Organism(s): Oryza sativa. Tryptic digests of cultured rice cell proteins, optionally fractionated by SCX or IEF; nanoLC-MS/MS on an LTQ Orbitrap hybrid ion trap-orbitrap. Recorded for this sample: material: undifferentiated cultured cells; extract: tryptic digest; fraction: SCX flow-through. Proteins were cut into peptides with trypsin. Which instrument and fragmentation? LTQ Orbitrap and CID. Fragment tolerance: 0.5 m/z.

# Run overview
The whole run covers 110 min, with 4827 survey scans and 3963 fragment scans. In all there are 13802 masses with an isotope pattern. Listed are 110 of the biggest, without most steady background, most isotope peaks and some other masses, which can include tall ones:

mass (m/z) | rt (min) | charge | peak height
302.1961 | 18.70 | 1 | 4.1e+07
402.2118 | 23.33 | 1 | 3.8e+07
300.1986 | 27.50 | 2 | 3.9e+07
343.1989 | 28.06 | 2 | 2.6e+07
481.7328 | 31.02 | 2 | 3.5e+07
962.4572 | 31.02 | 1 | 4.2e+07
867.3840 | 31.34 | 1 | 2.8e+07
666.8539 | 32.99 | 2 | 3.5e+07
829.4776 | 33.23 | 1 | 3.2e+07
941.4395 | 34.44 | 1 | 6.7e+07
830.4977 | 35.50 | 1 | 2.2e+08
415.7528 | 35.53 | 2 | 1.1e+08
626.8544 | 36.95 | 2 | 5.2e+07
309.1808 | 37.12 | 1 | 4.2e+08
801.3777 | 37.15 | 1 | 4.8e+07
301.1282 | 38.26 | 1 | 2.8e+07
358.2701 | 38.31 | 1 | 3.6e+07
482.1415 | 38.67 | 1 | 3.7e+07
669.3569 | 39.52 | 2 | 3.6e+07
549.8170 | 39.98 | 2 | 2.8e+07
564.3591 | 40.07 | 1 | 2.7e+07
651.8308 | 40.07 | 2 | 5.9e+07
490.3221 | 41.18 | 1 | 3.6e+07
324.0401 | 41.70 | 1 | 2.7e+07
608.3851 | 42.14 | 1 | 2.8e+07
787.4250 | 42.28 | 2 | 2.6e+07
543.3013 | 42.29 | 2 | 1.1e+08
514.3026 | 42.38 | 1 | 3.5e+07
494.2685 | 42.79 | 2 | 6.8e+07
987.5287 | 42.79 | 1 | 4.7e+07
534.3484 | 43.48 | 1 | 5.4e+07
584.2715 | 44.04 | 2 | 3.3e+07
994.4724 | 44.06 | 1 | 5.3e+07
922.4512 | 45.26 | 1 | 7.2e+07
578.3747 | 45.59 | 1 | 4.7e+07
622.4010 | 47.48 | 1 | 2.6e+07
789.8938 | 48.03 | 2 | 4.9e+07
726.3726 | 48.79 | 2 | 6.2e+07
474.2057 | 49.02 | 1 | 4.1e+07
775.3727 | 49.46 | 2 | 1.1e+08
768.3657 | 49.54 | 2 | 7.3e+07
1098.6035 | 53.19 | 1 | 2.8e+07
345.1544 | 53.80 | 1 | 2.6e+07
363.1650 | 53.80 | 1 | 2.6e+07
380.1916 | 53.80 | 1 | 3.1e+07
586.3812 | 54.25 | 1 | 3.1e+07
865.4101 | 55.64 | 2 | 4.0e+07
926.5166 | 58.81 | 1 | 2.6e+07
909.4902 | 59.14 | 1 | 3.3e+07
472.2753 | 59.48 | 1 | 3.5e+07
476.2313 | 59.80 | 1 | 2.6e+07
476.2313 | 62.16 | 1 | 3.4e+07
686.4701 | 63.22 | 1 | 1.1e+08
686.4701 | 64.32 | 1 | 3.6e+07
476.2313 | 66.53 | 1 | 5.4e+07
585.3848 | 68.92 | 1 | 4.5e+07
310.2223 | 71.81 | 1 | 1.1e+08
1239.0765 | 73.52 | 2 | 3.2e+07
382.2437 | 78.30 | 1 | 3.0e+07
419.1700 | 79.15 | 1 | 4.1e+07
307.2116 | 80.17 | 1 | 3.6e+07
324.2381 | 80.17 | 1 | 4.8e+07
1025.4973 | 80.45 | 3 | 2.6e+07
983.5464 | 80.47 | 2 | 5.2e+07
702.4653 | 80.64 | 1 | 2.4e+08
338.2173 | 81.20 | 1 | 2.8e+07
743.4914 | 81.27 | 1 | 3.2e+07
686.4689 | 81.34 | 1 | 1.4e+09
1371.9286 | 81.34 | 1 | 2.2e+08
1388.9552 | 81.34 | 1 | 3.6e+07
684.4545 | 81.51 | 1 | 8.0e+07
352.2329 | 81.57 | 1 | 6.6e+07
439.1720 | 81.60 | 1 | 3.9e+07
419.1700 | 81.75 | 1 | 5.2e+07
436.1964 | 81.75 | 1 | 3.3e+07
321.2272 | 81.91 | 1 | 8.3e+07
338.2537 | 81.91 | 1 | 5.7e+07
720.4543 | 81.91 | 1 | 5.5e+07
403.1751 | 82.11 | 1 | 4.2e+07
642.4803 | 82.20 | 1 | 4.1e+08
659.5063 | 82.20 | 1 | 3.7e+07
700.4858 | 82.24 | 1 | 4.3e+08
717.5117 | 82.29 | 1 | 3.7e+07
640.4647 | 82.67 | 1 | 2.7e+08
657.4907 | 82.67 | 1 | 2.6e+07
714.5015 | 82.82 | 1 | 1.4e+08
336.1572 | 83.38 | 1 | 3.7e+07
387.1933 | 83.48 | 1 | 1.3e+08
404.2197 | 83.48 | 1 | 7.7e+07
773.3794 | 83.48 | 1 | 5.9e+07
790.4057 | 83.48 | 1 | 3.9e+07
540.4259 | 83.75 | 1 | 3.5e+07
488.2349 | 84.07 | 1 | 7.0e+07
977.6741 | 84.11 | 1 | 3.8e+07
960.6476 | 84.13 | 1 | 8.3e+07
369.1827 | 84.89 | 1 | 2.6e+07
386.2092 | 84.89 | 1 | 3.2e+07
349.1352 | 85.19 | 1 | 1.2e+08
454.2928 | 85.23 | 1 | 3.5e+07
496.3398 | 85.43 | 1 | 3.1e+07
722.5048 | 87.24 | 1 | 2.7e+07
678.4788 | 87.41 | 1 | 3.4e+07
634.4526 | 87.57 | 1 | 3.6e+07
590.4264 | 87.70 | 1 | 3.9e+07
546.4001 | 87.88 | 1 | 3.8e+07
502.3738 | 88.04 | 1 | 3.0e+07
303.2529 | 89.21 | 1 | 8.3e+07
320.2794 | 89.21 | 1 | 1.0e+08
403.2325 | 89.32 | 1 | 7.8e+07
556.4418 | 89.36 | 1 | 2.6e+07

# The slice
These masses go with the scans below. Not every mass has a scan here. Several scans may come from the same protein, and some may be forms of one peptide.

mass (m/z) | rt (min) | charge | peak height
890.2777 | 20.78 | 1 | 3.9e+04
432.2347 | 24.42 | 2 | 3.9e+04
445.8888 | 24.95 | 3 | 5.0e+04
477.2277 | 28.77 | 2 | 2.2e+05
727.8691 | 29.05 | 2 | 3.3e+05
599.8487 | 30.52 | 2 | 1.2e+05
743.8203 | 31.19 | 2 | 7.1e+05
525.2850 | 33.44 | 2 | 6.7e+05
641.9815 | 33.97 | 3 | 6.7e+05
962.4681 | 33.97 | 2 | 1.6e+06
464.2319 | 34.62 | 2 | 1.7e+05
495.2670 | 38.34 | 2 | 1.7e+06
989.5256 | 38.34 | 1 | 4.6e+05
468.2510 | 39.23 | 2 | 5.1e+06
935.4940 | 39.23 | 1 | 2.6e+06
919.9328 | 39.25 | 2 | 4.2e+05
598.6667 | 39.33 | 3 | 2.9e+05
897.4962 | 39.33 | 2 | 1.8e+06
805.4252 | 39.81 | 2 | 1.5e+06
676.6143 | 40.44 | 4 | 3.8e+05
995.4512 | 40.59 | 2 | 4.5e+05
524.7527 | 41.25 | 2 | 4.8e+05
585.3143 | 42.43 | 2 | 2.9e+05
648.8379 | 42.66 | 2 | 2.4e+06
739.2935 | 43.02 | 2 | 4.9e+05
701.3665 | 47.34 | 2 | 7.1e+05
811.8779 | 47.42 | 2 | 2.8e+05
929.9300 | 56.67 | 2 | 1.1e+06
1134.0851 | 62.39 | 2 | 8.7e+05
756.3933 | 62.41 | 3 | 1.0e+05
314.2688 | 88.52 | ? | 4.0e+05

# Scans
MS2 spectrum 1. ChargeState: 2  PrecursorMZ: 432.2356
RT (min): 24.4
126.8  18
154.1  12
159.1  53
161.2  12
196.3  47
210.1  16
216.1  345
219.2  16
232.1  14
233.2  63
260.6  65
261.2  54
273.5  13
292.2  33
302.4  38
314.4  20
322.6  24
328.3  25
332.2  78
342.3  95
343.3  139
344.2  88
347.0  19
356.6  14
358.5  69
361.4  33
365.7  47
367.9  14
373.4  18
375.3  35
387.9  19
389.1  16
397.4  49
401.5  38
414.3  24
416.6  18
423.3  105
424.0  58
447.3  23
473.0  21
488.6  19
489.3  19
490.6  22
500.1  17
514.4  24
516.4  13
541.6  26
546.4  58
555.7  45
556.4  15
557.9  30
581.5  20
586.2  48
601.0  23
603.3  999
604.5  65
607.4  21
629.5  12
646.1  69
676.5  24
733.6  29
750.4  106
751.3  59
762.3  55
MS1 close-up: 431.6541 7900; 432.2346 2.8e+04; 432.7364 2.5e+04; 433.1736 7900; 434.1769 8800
Possible identities: unassigned

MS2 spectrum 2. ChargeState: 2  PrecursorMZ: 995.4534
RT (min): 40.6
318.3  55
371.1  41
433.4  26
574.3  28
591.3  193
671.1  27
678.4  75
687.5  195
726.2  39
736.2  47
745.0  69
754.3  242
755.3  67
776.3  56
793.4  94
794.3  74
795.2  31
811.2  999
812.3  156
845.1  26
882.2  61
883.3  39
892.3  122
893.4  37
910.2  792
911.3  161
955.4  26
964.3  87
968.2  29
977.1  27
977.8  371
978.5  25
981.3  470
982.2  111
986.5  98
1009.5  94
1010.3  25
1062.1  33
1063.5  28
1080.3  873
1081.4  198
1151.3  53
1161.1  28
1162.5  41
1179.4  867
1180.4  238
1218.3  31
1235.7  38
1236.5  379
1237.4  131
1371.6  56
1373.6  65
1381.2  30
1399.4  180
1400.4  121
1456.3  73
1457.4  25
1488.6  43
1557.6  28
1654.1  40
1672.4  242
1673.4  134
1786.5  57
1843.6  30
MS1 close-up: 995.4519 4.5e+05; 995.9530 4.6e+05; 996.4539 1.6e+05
Possible identities: {"C(pyrocam)GTSLDHGVVAVGYGTDNGK": "70%"}
Protein: Oryzain beta chain (Os04g0670200, P25777), if the peptide is right
Ion assignments: 318.3 is y3, 591.3 is y6, 981.3 is y10, 1179.4 is y12, 1236.5 is y13, 1373.6 is y14, 687.5 is y14++, 1488.6 is y15, 745.0 is y15++, 1009.5 is b10, 1399.4 is b14, 1456.3 is b15, 1557.6 is b16, 1672.4 is b17, 1786.5 is b18, 1843.6 is b19, 964.3 is y10-NH3, 1162.5 is y12-NH3, 371.1 is b4-H2O, 726.2 is a7, 882.2 is a9, 1371.6 is a14, 754.3 is y7 or b7, 793.4 is b8-H2O or y8-H2O, 811.2 is y8 or b8, 892.3 is b9-H2O or y9-H2O, 910.2 is y9 or b9, 1080.3 is y11 or b11, 986.5 is parent-H2O++, 982.2 is y10 13C, 1010.3 is b10 13C, 1180.4 is y12 13C, 1237.4 is y13 13C, 1400.4 is b14 13C, 1457.4 is b15 13C, 1673.4 is b17 13C

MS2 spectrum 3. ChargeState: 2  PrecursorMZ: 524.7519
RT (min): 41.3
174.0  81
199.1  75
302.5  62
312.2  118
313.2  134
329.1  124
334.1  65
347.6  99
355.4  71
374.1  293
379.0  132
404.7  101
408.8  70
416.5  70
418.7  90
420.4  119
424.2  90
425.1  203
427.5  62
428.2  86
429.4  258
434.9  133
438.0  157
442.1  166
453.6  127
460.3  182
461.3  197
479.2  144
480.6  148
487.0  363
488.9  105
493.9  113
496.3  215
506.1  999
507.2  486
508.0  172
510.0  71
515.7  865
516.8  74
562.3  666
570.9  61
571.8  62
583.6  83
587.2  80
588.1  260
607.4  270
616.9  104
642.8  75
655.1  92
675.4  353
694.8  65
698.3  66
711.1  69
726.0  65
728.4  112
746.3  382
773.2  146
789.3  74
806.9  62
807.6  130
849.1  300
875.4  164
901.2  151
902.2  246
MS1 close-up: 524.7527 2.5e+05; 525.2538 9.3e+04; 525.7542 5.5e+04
Possible identities: {"(ac)-MEALTNAEK": "99%"}
Protein: Os01g0818300 protein (Os01g0818300, A0A9K3Y804)
Ion assignments: 461.3 is y4, 562.3 is y5, 675.4 is y6, 746.3 is y7, 875.4 is y8, 174.0 is b1, 374.1 is b3, 487.0 is b4, 588.1 is b5, 773.2 is b7, 902.2 is b8, 329.1 is y3-H2O or y6-H2O++, 515.7 is parent-H2O++

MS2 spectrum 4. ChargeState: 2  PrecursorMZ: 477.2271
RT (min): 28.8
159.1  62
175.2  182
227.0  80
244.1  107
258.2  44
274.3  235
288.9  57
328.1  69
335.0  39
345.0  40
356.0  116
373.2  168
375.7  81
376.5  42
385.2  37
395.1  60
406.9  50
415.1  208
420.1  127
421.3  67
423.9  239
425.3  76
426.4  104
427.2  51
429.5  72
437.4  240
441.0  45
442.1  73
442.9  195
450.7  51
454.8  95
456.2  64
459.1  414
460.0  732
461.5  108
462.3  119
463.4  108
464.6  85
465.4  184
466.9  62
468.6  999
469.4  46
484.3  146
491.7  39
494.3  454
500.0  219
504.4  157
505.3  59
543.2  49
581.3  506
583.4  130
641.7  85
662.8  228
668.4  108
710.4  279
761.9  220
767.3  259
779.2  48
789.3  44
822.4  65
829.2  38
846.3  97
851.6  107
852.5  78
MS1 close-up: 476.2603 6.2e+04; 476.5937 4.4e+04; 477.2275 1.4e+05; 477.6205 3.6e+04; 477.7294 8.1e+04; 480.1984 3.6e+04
Possible identities: {"WGESGYVR": "99%"}
Protein: Oryzain beta chain (Os04g0670200, P25777) (or a close relative)
Ion assignments: 175.2 is y1, 274.3 is y2, 437.4 is y3, 494.3 is y4, 581.3 is y5, 710.4 is y6, 356.0 is y6++, 767.3 is y7, 244.1 is b2, 373.2 is b3, 460.0 is b4, 779.2 is b7, 442.1 is b4-H2O, 468.6 is parent-H2O++

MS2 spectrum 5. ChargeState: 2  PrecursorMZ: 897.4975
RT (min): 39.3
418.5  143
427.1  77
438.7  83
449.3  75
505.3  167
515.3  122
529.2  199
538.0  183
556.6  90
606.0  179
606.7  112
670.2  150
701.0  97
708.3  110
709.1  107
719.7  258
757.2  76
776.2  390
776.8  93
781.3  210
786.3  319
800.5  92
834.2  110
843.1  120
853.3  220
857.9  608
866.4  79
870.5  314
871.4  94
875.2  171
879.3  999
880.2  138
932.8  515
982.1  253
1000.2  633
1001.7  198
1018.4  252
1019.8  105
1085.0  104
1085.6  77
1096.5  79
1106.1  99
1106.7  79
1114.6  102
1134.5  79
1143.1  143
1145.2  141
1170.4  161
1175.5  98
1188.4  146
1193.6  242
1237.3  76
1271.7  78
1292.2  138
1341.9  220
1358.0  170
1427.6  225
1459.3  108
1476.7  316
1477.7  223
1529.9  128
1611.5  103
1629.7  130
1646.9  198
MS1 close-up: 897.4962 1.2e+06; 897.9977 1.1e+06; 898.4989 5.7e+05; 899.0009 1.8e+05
Possible identities: {"LTVSTVSSSGVGLTSTAVK": "99%"}
Protein: Mitochondrial outer membrane protein porin 5 (VDAC5, Q84P97)
Ion assignments: 505.3 is y5, 606.0 is y6, 776.2 is y8, 875.2 is y9, 932.8 is y10, 1106.7 is y12, 1193.6 is y13, 1018.4 is b11, 1175.5 is y13-H2O, 670.2 is b7-H2O, 757.2 is b8-H2O, 1271.7 is b14-H2O, 1629.7 is b18-H2O

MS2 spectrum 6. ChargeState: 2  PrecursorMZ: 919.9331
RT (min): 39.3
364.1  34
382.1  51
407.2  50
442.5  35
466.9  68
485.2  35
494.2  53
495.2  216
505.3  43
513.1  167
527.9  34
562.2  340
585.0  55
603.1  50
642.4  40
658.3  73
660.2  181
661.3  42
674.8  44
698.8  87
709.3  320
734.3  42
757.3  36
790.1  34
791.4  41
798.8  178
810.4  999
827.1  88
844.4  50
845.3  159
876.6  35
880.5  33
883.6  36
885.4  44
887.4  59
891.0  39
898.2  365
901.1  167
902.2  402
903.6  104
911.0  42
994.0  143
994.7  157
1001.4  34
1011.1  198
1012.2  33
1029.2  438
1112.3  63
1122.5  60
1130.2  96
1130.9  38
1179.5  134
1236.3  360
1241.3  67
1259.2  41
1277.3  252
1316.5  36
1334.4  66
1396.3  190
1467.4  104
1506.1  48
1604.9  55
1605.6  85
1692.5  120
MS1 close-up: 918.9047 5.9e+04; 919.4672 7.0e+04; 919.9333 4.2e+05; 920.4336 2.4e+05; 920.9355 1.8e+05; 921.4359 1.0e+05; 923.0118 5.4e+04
Possible identities: {"EIEAC(cam)GGQAITFGGDVSK": "99%"}
Protein: 3-oxoacyl-[acyl-carrier-protein] reductase (OSJNBb0006N15.11, Q7XMI8)
Ion assignments: 505.3 is y5, 562.2 is y6, 709.3 is y7, 810.4 is y8, 1122.5 is y11, 1179.5 is y12, 1236.3 is y13, 1396.3 is y14, 698.8 is y14++, 1467.4 is y15, 734.3 is y15++, 798.8 is y16++, 603.1 is b5, 660.2 is b6, 845.3 is b8, 1029.2 is b10, 1130.2 is b11, 1277.3 is b12, 1334.4 is b13, 1605.6 is b16, 1692.5 is b17, 585.0 is b5-H2O, 827.1 is b8-H2O, 898.2 is b9-H2O, 1011.1 is b10-H2O, 1112.3 is b11-H2O, 1316.5 is b13-H2O, 1001.4 is a10, 911.0 is parent-H2O++, 661.3 is b6 13C

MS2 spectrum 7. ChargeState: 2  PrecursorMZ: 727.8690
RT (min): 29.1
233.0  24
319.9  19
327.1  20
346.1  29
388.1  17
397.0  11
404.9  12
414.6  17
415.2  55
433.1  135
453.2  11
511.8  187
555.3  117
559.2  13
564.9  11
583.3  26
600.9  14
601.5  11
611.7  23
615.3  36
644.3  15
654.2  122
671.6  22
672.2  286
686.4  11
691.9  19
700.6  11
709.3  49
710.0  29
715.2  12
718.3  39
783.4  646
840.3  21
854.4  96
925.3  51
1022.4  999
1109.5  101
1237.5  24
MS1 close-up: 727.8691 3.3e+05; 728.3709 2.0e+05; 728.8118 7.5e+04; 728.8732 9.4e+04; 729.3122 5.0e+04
Possible identities: no reliable match

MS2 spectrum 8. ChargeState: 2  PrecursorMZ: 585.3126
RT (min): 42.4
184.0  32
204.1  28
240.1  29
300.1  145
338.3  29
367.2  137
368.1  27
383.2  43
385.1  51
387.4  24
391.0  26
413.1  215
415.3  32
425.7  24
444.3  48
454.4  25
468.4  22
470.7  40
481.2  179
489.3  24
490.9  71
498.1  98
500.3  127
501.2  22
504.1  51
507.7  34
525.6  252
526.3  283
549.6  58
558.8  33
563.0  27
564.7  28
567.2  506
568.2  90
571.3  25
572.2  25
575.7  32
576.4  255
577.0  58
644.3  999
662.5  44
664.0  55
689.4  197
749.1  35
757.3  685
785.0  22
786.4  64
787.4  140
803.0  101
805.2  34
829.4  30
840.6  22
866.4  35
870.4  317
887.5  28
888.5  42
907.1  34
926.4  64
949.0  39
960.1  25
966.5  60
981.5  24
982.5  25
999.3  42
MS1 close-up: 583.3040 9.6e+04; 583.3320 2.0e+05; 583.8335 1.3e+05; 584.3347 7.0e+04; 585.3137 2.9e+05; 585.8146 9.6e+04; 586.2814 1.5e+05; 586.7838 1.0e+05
Possible identities: {"GIEIIYNYGK": "99%"}
Protein: NADH dehydrogenase [ubiquinone] 1 beta subcomplex subunit 9 (Os06g0714100, A0A0P0X117)
Ion assignments: 204.1 is y2, 367.2 is y3, 481.2 is y4, 644.3 is y5, 757.3 is y6, 870.4 is y7, 500.3 is y8++, 300.1 is b3, 413.1 is b4, 526.3 is b5, 689.4 is b6, 966.5 is b8, 981.5 is y8-H2O, 982.5 is y8-NH3, 786.4 is b7-NH3, 576.4 is parent-H2O++, 368.1 is y3 13C

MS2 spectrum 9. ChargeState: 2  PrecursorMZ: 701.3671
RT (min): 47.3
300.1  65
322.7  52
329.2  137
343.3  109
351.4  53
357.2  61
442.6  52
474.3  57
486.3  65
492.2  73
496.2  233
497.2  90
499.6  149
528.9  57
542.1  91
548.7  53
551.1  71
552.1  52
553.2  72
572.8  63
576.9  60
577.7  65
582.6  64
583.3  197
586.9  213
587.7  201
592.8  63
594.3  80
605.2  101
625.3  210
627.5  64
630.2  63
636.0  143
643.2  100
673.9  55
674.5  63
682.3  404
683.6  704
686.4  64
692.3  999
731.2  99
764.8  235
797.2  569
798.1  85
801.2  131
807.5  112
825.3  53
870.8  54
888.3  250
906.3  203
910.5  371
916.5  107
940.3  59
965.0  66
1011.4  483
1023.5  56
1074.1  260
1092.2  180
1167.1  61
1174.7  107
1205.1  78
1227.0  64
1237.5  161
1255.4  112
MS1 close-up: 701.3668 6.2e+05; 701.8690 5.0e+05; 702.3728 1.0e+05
Possible identities: {"GGLYTLDVSSVYK": "99%"}
Protein: Mitochondrial outer membrane protein porin 5 (VDAC5, Q84P97)
Ion assignments: 496.2 is y4, 583.3 is y5, 682.3 is y6, 797.2 is y7, 910.5 is y8, 1011.4 is y9, 1174.7 is y10, 492.2 is b5, 605.2 is b6, 906.3 is b9, 1255.4 is b12, 474.3 is b5-H2O, 801.2 is b8-H2O, 888.3 is b9-H2O, 1237.5 is b12-H2O, 692.3 is parent-H2O++, 497.2 is y4 13C, 798.1 is y7 13C

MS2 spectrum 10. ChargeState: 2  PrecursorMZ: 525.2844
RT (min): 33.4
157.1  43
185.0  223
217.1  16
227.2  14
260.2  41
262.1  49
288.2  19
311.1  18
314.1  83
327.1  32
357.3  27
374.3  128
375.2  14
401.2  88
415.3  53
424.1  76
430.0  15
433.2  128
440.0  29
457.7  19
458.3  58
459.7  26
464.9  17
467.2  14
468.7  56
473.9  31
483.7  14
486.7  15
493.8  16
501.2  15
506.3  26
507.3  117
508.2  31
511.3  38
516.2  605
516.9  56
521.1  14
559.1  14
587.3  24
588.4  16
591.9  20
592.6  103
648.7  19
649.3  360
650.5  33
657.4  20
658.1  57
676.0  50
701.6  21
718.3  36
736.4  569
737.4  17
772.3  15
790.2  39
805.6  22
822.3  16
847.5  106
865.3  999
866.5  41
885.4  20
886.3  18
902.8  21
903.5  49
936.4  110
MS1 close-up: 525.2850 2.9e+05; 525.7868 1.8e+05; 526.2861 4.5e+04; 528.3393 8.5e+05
Possible identities: {"LAESGAFNLK": "99%"}
Protein: Os08g0109200 protein (Os08g0109200, A0A0P0XBM6)
Ion assignments: 260.2 is y2, 374.3 is y3, 592.6 is y5, 649.3 is y6, 736.4 is y7, 865.3 is y8, 433.2 is y8++, 936.4 is y9, 185.0 is b2, 314.1 is b3, 401.2 is b4, 458.3 is b5, 790.2 is b8, 903.5 is b9, 718.3 is y7-H2O, 847.5 is y8-H2O, 511.3 is b6-H2O, 885.4 is b9-H2O, 157.1 is a2, 516.2 is parent-H2O++, 375.2 is y3 13C, 650.5 is y6 13C, 737.4 is y7 13C, 866.5 is y8 13C

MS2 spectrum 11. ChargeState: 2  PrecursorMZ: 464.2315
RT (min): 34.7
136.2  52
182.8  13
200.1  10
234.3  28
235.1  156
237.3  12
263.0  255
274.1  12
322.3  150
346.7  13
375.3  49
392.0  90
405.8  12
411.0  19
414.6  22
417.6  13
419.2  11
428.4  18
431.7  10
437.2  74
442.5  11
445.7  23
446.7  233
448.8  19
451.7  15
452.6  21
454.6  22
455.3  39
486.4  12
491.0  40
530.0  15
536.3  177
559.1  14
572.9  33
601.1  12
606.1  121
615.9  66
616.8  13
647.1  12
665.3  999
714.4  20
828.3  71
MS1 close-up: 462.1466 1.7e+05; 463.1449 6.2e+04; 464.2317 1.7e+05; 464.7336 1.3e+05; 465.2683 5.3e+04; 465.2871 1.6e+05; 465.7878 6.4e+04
Possible identities: {"VYEVDFR": "99%"}
Protein: X8 domain-containing protein (OsJ_24592, B9FXP9)
Ion assignments: 322.3 is y2, 437.2 is y3, 536.3 is y4, 665.3 is y5, 828.3 is y6, 414.6 is y6++, 263.0 is b2, 392.0 is b3, 491.0 is b4, 606.1 is b5, 235.1 is a2, 455.3 is parent-H2O++, 136.2 is imm. Y

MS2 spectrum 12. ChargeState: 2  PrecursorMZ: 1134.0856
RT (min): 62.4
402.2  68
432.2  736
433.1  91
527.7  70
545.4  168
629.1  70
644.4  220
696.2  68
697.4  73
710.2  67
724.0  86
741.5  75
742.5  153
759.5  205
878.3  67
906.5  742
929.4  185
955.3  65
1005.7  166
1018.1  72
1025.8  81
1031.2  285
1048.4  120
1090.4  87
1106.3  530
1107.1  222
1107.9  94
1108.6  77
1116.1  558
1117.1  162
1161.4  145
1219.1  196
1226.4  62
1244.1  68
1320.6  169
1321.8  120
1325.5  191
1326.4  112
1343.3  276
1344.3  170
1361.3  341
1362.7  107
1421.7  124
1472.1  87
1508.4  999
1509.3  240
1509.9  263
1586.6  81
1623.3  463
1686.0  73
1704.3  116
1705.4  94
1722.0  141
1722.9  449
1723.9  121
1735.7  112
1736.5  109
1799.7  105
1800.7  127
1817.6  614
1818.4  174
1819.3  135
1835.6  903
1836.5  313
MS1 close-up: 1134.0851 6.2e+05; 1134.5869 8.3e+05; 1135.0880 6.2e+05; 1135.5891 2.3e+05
Possible identities: {"VDTESNISTTLTVFDVLPSTK": "99%"}
Protein: Mitochondrial outer membrane protein porin 5 (VDAC5, Q84P97)
Ion assignments: 432.2 is y4, 545.4 is y5, 644.4 is y6, 759.5 is y7, 906.5 is y8, 1005.7 is y9, 1106.3 is y10, 1320.6 is y12, 1421.7 is y13, 1735.7 is y16, 1048.4 is b10, 1161.4 is b11, 1722.9 is b16, 1018.1 is y19-H2O++, 629.1 is b6-NH3, 929.4 is b9-H2O, 742.5 is b7-NH3 or y7-NH3, 1508.4 is b14 or y14, 433.1 is y4 13C, 1107.1 is y10 13C, 1321.8 is y12 13C, 1723.9 is b16 13C

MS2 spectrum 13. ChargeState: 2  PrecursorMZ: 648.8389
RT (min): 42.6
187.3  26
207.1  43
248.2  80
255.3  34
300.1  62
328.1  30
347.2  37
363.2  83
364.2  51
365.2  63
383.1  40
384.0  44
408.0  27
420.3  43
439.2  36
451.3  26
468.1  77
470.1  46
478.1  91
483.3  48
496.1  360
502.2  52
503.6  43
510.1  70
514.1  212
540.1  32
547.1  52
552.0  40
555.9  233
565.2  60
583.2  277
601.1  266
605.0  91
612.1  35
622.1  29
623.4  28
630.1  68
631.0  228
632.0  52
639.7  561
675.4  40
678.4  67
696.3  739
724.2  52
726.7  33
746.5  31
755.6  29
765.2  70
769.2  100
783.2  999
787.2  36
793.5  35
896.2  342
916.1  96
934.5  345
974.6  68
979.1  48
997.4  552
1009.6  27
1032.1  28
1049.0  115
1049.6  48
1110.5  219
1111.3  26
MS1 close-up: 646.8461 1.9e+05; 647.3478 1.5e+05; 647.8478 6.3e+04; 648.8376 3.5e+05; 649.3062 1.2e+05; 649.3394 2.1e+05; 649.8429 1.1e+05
Possible identities: {"SVLTISGEFDTK": "99%"}
Protein: Mitochondrial outer membrane protein porin 5 (VDAC5, Q84P97)
Ion assignments: 248.2 is y2, 363.2 is y3, 510.1 is y4, 696.3 is y6, 783.2 is y7, 896.2 is y8, 997.4 is y9, 1110.5 is y10, 555.9 is y10++, 300.1 is b3, 514.1 is b5, 601.1 is b6, 934.5 is b9, 1049.6 is b10, 622.1 is y5-NH3, 765.2 is y7-H2O, 496.1 is b5-H2O, 583.2 is b6-H2O, 769.2 is b8-H2O, 639.7 is parent-H2O++, 1111.3 is y10 13C

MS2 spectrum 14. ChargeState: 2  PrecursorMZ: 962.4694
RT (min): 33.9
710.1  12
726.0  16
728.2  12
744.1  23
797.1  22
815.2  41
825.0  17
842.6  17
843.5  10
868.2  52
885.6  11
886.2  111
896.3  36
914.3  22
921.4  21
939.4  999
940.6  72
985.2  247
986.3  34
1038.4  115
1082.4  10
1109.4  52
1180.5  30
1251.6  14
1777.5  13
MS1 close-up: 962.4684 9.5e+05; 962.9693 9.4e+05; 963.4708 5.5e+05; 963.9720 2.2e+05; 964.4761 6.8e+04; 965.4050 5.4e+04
Possible identities: {"AADDAASAAAAVPPPSGEDLK": "90%"}
Protein: SKP1-like protein 1 (SKP1, Q6PL11)
Ion assignments: 939.4 is y9, 1038.4 is y10, 1109.4 is y11, 1180.5 is y12, 744.1 is b9, 815.2 is b10, 886.2 is b11, 985.2 is b12, 1082.4 is b13, 921.4 is y9-H2O, 797.1 is b10-H2O, 868.2 is b11-H2O, 986.3 is b12 13C

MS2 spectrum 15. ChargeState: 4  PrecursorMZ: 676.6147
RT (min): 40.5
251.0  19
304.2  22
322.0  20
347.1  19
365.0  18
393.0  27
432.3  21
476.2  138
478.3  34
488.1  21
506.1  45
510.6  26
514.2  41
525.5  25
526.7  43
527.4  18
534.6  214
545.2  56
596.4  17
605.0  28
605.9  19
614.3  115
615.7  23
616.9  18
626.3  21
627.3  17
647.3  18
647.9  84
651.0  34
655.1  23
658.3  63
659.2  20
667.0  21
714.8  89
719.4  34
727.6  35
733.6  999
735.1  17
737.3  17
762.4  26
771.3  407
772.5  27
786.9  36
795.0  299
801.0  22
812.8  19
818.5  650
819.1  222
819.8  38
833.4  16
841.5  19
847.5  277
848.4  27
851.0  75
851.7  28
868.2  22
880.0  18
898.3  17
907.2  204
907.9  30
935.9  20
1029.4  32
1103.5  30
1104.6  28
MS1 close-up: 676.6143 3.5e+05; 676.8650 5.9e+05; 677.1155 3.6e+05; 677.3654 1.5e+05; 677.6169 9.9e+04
Possible identities: {"YSAAIGVTKPDYHAAIVLADKGDTVK": "99%"}
Protein: Mitochondrial outer membrane protein porin 5 (VDAC5, Q84P97)
Ion assignments: 762.4 is y7, 651.0 is y13++, 719.4 is y14++, 801.0 is y15++, 534.6 is y15+++, 907.2 is y17++, 647.9 is y18+++, 714.8 is y20+++, 733.6 is y21+++, 771.3 is y22+++, 795.0 is y23+++, 818.5 is y24+++, 506.1 is b5, 1103.5 is b11, 304.2 is b3-H2O, 545.2 is b6-H2O

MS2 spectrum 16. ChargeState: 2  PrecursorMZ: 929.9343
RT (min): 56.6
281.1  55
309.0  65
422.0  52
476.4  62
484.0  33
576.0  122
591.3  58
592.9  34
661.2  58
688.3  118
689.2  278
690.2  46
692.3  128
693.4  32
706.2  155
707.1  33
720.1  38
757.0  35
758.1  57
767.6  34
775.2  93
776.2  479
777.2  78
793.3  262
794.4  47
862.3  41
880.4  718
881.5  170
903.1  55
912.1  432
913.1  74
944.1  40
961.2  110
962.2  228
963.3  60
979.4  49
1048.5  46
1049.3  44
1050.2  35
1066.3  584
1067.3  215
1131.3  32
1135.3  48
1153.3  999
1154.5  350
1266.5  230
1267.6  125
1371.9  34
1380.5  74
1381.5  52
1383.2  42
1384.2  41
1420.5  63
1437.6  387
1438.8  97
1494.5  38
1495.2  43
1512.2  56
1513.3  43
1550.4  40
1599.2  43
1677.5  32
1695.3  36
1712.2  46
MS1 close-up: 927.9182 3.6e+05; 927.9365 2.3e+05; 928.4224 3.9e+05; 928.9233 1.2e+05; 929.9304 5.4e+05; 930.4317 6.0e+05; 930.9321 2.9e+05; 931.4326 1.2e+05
Possible identities: unknown

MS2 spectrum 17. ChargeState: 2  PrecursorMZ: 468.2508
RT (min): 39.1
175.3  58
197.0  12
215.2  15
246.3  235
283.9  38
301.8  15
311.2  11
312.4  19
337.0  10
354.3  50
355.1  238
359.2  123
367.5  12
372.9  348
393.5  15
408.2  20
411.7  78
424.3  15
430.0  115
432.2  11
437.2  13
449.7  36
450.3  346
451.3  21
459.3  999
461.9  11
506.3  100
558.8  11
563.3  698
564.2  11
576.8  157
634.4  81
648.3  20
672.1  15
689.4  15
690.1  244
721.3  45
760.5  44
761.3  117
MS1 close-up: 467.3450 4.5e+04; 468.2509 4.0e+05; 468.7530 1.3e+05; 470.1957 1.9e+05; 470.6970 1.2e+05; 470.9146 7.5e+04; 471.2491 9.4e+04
Possible identities: {"(ac)-ATSAGFLAR": "99%"}
Protein: NADH dehydrogenase [ubiquinone] 1 beta subcomplex subunit 9 (Os06g0714100, A0A0P0X117)
Ion assignments: 246.3 is y2, 359.2 is y3, 506.3 is y4, 563.3 is y5, 634.4 is y6, 721.3 is y7, 411.7 is y8++, 372.9 is b4, 430.0 is b5, 690.1 is b7, 761.3 is b8, 283.9 is b3-H2O, 355.1 is b4-H2O, 459.3 is parent-H2O++, 564.2 is y5 13C

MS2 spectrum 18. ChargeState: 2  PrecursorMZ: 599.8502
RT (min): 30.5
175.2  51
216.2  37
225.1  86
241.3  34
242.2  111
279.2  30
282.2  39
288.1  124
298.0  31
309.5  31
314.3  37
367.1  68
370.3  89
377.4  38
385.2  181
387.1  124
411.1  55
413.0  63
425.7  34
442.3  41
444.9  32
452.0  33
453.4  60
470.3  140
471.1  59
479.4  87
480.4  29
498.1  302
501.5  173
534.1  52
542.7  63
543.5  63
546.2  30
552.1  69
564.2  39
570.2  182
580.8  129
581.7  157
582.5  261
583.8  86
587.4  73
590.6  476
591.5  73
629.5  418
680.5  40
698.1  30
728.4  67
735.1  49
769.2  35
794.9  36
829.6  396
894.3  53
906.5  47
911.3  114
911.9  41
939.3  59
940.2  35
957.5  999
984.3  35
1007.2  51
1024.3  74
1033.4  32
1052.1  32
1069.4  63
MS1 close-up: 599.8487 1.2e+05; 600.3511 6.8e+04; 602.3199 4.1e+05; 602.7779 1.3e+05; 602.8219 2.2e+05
Possible identities: {"IQQTVQNVLR": "99%"}
Protein: Glucosidase 2 subunit beta (Os01g0276800, Q5NBP9) (or a close relative)
Ion assignments: 175.2 is y1, 288.1 is y2, 387.1 is y3, 501.5 is y4, 629.5 is y5, 728.4 is y6, 829.6 is y7, 957.5 is y8, 479.4 is y8++, 242.2 is b2, 370.3 is b3, 570.2 is b5, 911.3 is b8, 470.3 is y8-H2O++, 225.1 is b2-NH3, 590.6 is parent-H2O++

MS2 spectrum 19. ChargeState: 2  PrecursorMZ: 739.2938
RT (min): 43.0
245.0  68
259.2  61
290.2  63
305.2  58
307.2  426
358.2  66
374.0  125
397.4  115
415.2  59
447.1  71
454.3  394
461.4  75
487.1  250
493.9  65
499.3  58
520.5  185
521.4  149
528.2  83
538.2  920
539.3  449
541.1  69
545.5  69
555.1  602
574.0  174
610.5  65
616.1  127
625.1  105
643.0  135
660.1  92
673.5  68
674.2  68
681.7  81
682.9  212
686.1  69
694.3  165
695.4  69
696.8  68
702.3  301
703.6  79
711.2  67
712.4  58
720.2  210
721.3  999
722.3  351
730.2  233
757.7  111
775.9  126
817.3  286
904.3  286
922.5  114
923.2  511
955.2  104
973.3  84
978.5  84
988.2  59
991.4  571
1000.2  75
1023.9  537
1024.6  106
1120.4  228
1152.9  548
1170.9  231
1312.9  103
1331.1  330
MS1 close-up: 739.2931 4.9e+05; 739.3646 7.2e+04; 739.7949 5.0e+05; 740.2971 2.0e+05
Possible identities: {"(ac)-ADEESSDFTFC(cam)K": "99%"}
Protein: Flavohemoprotein b5/b5R-like (Os07g0232200, B9FWA5)
Ion assignments: 307.2 is y2, 454.3 is y3, 555.1 is y4, 702.3 is y5, 817.3 is y6, 904.3 is y7, 991.4 is y8, 1120.4 is y9, 625.1 is y10++, 682.9 is y11++, 358.2 is b3, 487.1 is b4, 574.0 is b5, 923.2 is b8, 290.2 is y2-NH3, 973.3 is y8-H2O, 616.1 is y10-H2O++, 643.0 is b6-H2O, 730.2 is parent-H2O++

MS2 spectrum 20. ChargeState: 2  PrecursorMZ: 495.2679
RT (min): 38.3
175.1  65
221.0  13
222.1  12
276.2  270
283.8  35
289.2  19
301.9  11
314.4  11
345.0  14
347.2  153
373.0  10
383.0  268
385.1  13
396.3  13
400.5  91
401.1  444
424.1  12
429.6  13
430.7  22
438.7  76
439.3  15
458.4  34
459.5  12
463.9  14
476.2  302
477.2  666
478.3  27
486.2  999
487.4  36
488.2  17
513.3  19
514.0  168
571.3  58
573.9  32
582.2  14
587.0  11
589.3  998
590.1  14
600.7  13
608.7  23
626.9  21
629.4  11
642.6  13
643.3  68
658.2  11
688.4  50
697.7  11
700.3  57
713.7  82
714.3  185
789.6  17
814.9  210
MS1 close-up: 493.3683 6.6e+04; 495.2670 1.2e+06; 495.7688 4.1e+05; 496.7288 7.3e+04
Possible identities: {"(ac)-ASTVLEATR": "99%"}
Protein: Os03g0717600 protein (LOC_Os03g50850, Q10DW3)
Ion assignments: 175.1 is y1, 276.2 is y2, 347.2 is y3, 476.2 is y4, 589.3 is y5, 688.4 is y6, 438.7 is y8++, 401.1 is b4, 514.0 is b5, 643.3 is b6, 714.3 is b7, 571.3 is y5-H2O, 383.0 is b4-H2O, 486.2 is parent-H2O++

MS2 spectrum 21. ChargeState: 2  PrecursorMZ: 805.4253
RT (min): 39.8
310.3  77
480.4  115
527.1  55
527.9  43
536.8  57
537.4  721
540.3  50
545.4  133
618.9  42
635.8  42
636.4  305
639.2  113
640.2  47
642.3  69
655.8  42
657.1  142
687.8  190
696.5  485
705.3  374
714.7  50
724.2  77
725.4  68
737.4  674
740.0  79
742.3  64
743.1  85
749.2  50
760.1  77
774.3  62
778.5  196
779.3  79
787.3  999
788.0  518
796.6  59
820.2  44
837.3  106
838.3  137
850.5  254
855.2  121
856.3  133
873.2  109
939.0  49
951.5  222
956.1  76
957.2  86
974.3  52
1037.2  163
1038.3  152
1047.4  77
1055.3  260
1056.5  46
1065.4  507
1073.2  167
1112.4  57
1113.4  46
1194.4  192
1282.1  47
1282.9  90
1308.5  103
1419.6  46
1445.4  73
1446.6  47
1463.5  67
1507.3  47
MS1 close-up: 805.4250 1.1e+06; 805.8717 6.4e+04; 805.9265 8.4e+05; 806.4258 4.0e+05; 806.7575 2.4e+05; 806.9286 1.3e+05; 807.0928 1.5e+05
Possible identities: {"LSTNENTLTVGGLYK": "99%"}
Protein: Mitochondrial outer membrane protein porin 5 (VDAC5, Q84P97)
Ion assignments: 310.3 is y2, 480.4 is y4, 537.4 is y5, 636.4 is y6, 737.4 is y7, 850.5 is y8, 951.5 is y9, 1065.4 is y10, 1194.4 is y11, 1308.5 is y12, 705.3 is y13++, 545.4 is b5, 760.1 is b7, 873.2 is b8, 974.3 is b9, 1047.4 is y10-H2O, 696.5 is y13-H2O++, 527.1 is b5-H2O, 642.3 is b6-NH3, 742.3 is b7-H2O, 743.1 is b7-NH3, 855.2 is b8-H2O, 856.3 is b8-NH3, 1112.4 is b11-H2O, 796.6 is parent-H2O++

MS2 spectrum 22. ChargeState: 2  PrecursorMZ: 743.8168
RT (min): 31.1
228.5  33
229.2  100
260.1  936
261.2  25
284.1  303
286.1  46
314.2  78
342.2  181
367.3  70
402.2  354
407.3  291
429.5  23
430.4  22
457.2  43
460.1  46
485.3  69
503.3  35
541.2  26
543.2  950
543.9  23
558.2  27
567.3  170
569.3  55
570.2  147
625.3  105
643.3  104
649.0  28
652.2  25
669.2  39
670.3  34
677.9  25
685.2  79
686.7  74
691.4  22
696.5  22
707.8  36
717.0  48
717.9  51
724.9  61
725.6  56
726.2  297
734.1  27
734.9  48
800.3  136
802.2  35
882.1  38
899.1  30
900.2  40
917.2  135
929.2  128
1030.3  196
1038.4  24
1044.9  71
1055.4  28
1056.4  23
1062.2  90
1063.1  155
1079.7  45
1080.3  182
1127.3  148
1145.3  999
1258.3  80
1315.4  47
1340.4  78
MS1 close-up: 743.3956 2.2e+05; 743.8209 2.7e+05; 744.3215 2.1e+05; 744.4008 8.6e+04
Possible identities: {"NGGIDTEDDYPYK": "99%"}
Protein: Oryzain beta chain (Os04g0670200, P25777) (or a close relative)
Ion assignments: 407.3 is y3, 570.2 is y4, 685.2 is y5, 800.3 is y6, 929.2 is y7, 1030.3 is y8, 1145.3 is y9, 1258.3 is y10, 1315.4 is y11, 686.7 is y12++, 342.2 is b4, 457.2 is b5, 558.2 is b6, 802.2 is b8, 917.2 is b9, 1080.3 is b10, 1340.4 is b12, 1127.3 is y9-H2O, 541.2 is b6-NH3, 669.2 is b7-H2O, 899.1 is b9-H2O, 900.2 is b9-NH3, 1062.2 is b10-H2O, 1063.1 is b10-NH3, 314.2 is a4, 734.9 is parent-H2O++

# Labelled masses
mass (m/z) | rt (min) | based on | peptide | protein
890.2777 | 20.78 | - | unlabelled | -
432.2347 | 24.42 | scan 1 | unlabelled | -
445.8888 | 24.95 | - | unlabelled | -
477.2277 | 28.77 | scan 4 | WGESGYVR | Os04g0670200 (or a close relative)
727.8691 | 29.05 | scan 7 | unlabelled | -
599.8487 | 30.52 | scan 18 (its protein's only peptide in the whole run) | IQQTVQNVLR | Os01g0276800 (or a close relative) (rests on one peptide)
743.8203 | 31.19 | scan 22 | NGGIDTEDDYPYK | Os04g0670200 (or a close relative)
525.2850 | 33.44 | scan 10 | LAESGAFNLK | Os08g0109200 protein (A0A0P0XBM6)
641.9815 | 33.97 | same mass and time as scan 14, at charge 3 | AADDAASAAAAVPPPSGEDLK | SKP1
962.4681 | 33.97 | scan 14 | AADDAASAAAAVPPPSGEDLK | SKP1
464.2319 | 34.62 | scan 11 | VYEVDFR | X8 domain-containing protein (B9FXP9)
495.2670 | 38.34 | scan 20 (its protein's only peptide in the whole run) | (ac)-ASTVLEATR | Os03g0717600 protein (Q10DW3) (rests on one peptide)
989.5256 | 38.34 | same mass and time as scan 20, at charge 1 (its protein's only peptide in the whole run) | (ac)-ASTVLEATR | Os03g0717600 protein (Q10DW3) (rests on one peptide)
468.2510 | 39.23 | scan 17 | (ac)-ATSAGFLAR | NADH dehydrogenase [ubiquinone] 1 beta subcomplex subunit 9 (A0A0P0X117)
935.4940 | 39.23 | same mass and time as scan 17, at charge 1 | (ac)-ATSAGFLAR | NADH dehydrogenase [ubiquinone] 1 beta subcomplex subunit 9 (A0A0P0X117)
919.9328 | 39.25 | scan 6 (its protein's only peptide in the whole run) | EIEAC(cam)GGQAITFGGDVSK | 3-oxoacyl-[acyl-carrier-protein] reductase (Q7XMI8) (rests on one peptide)
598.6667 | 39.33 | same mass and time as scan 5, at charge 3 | LTVSTVSSSGVGLTSTAVK | VDAC5
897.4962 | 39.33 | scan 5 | LTVSTVSSSGVGLTSTAVK | VDAC5
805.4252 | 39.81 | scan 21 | LSTNENTLTVGGLYK | VDAC5
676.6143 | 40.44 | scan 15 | YSAAIGVTKPDYHAAIVLADKGDTVK | VDAC5
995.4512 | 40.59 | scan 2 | C(pyrocam)GTSLDHGVVAVGYGTDNGK (uncertain) | Os04g0670200, if the peptide is right
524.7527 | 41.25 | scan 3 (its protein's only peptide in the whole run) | (ac)-MEALTNAEK | Os01g0818300 protein (A0A9K3Y804) (rests on one peptide)
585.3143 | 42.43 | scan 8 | GIEIIYNYGK | NADH dehydrogenase [ubiquinone] 1 beta subcomplex subunit 9 (A0A0P0X117)
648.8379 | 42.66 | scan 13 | SVLTISGEFDTK | VDAC5
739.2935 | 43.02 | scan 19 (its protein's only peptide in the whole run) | (ac)-ADEESSDFTFC(cam)K | Flavohemoprotein b5/b5R-like (B9FWA5) (rests on one peptide)
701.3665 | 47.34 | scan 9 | GGLYTLDVSSVYK | VDAC5
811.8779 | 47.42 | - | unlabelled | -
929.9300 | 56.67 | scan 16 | unlabelled | -
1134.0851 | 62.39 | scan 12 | VDTESNISTTLTVFDVLPSTK | VDAC5
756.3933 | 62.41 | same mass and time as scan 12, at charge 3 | VDTESNISTTLTVFDVLPSTK | VDAC5
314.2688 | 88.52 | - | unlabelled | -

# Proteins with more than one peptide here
- Scans 4 and 22: 2 peptides of Oryzain beta chain (Os04g0670200, P25777). These scans cover residues 220-232 and 328-335 of its 466 residues. Each could also come from a close relative. Scan 2 may belong here too.
- Scans 5, 9, 12, 13, 15 and 21: 6 peptides of Mitochondrial outer membrane protein porin 5 (VDAC5, Q84P97). These scans cover residues 30-48, 50-62, 72-92, 159-184, 207-221 and 250-261 of its 277 residues.
- Scans 8 and 17: 2 peptides of NADH dehydrogenase [ubiquinone] 1 beta subcomplex subunit 9 (Os06g0714100, A0A0P0X117). These scans cover residues 2-10 and 102-111 of its 113 residues.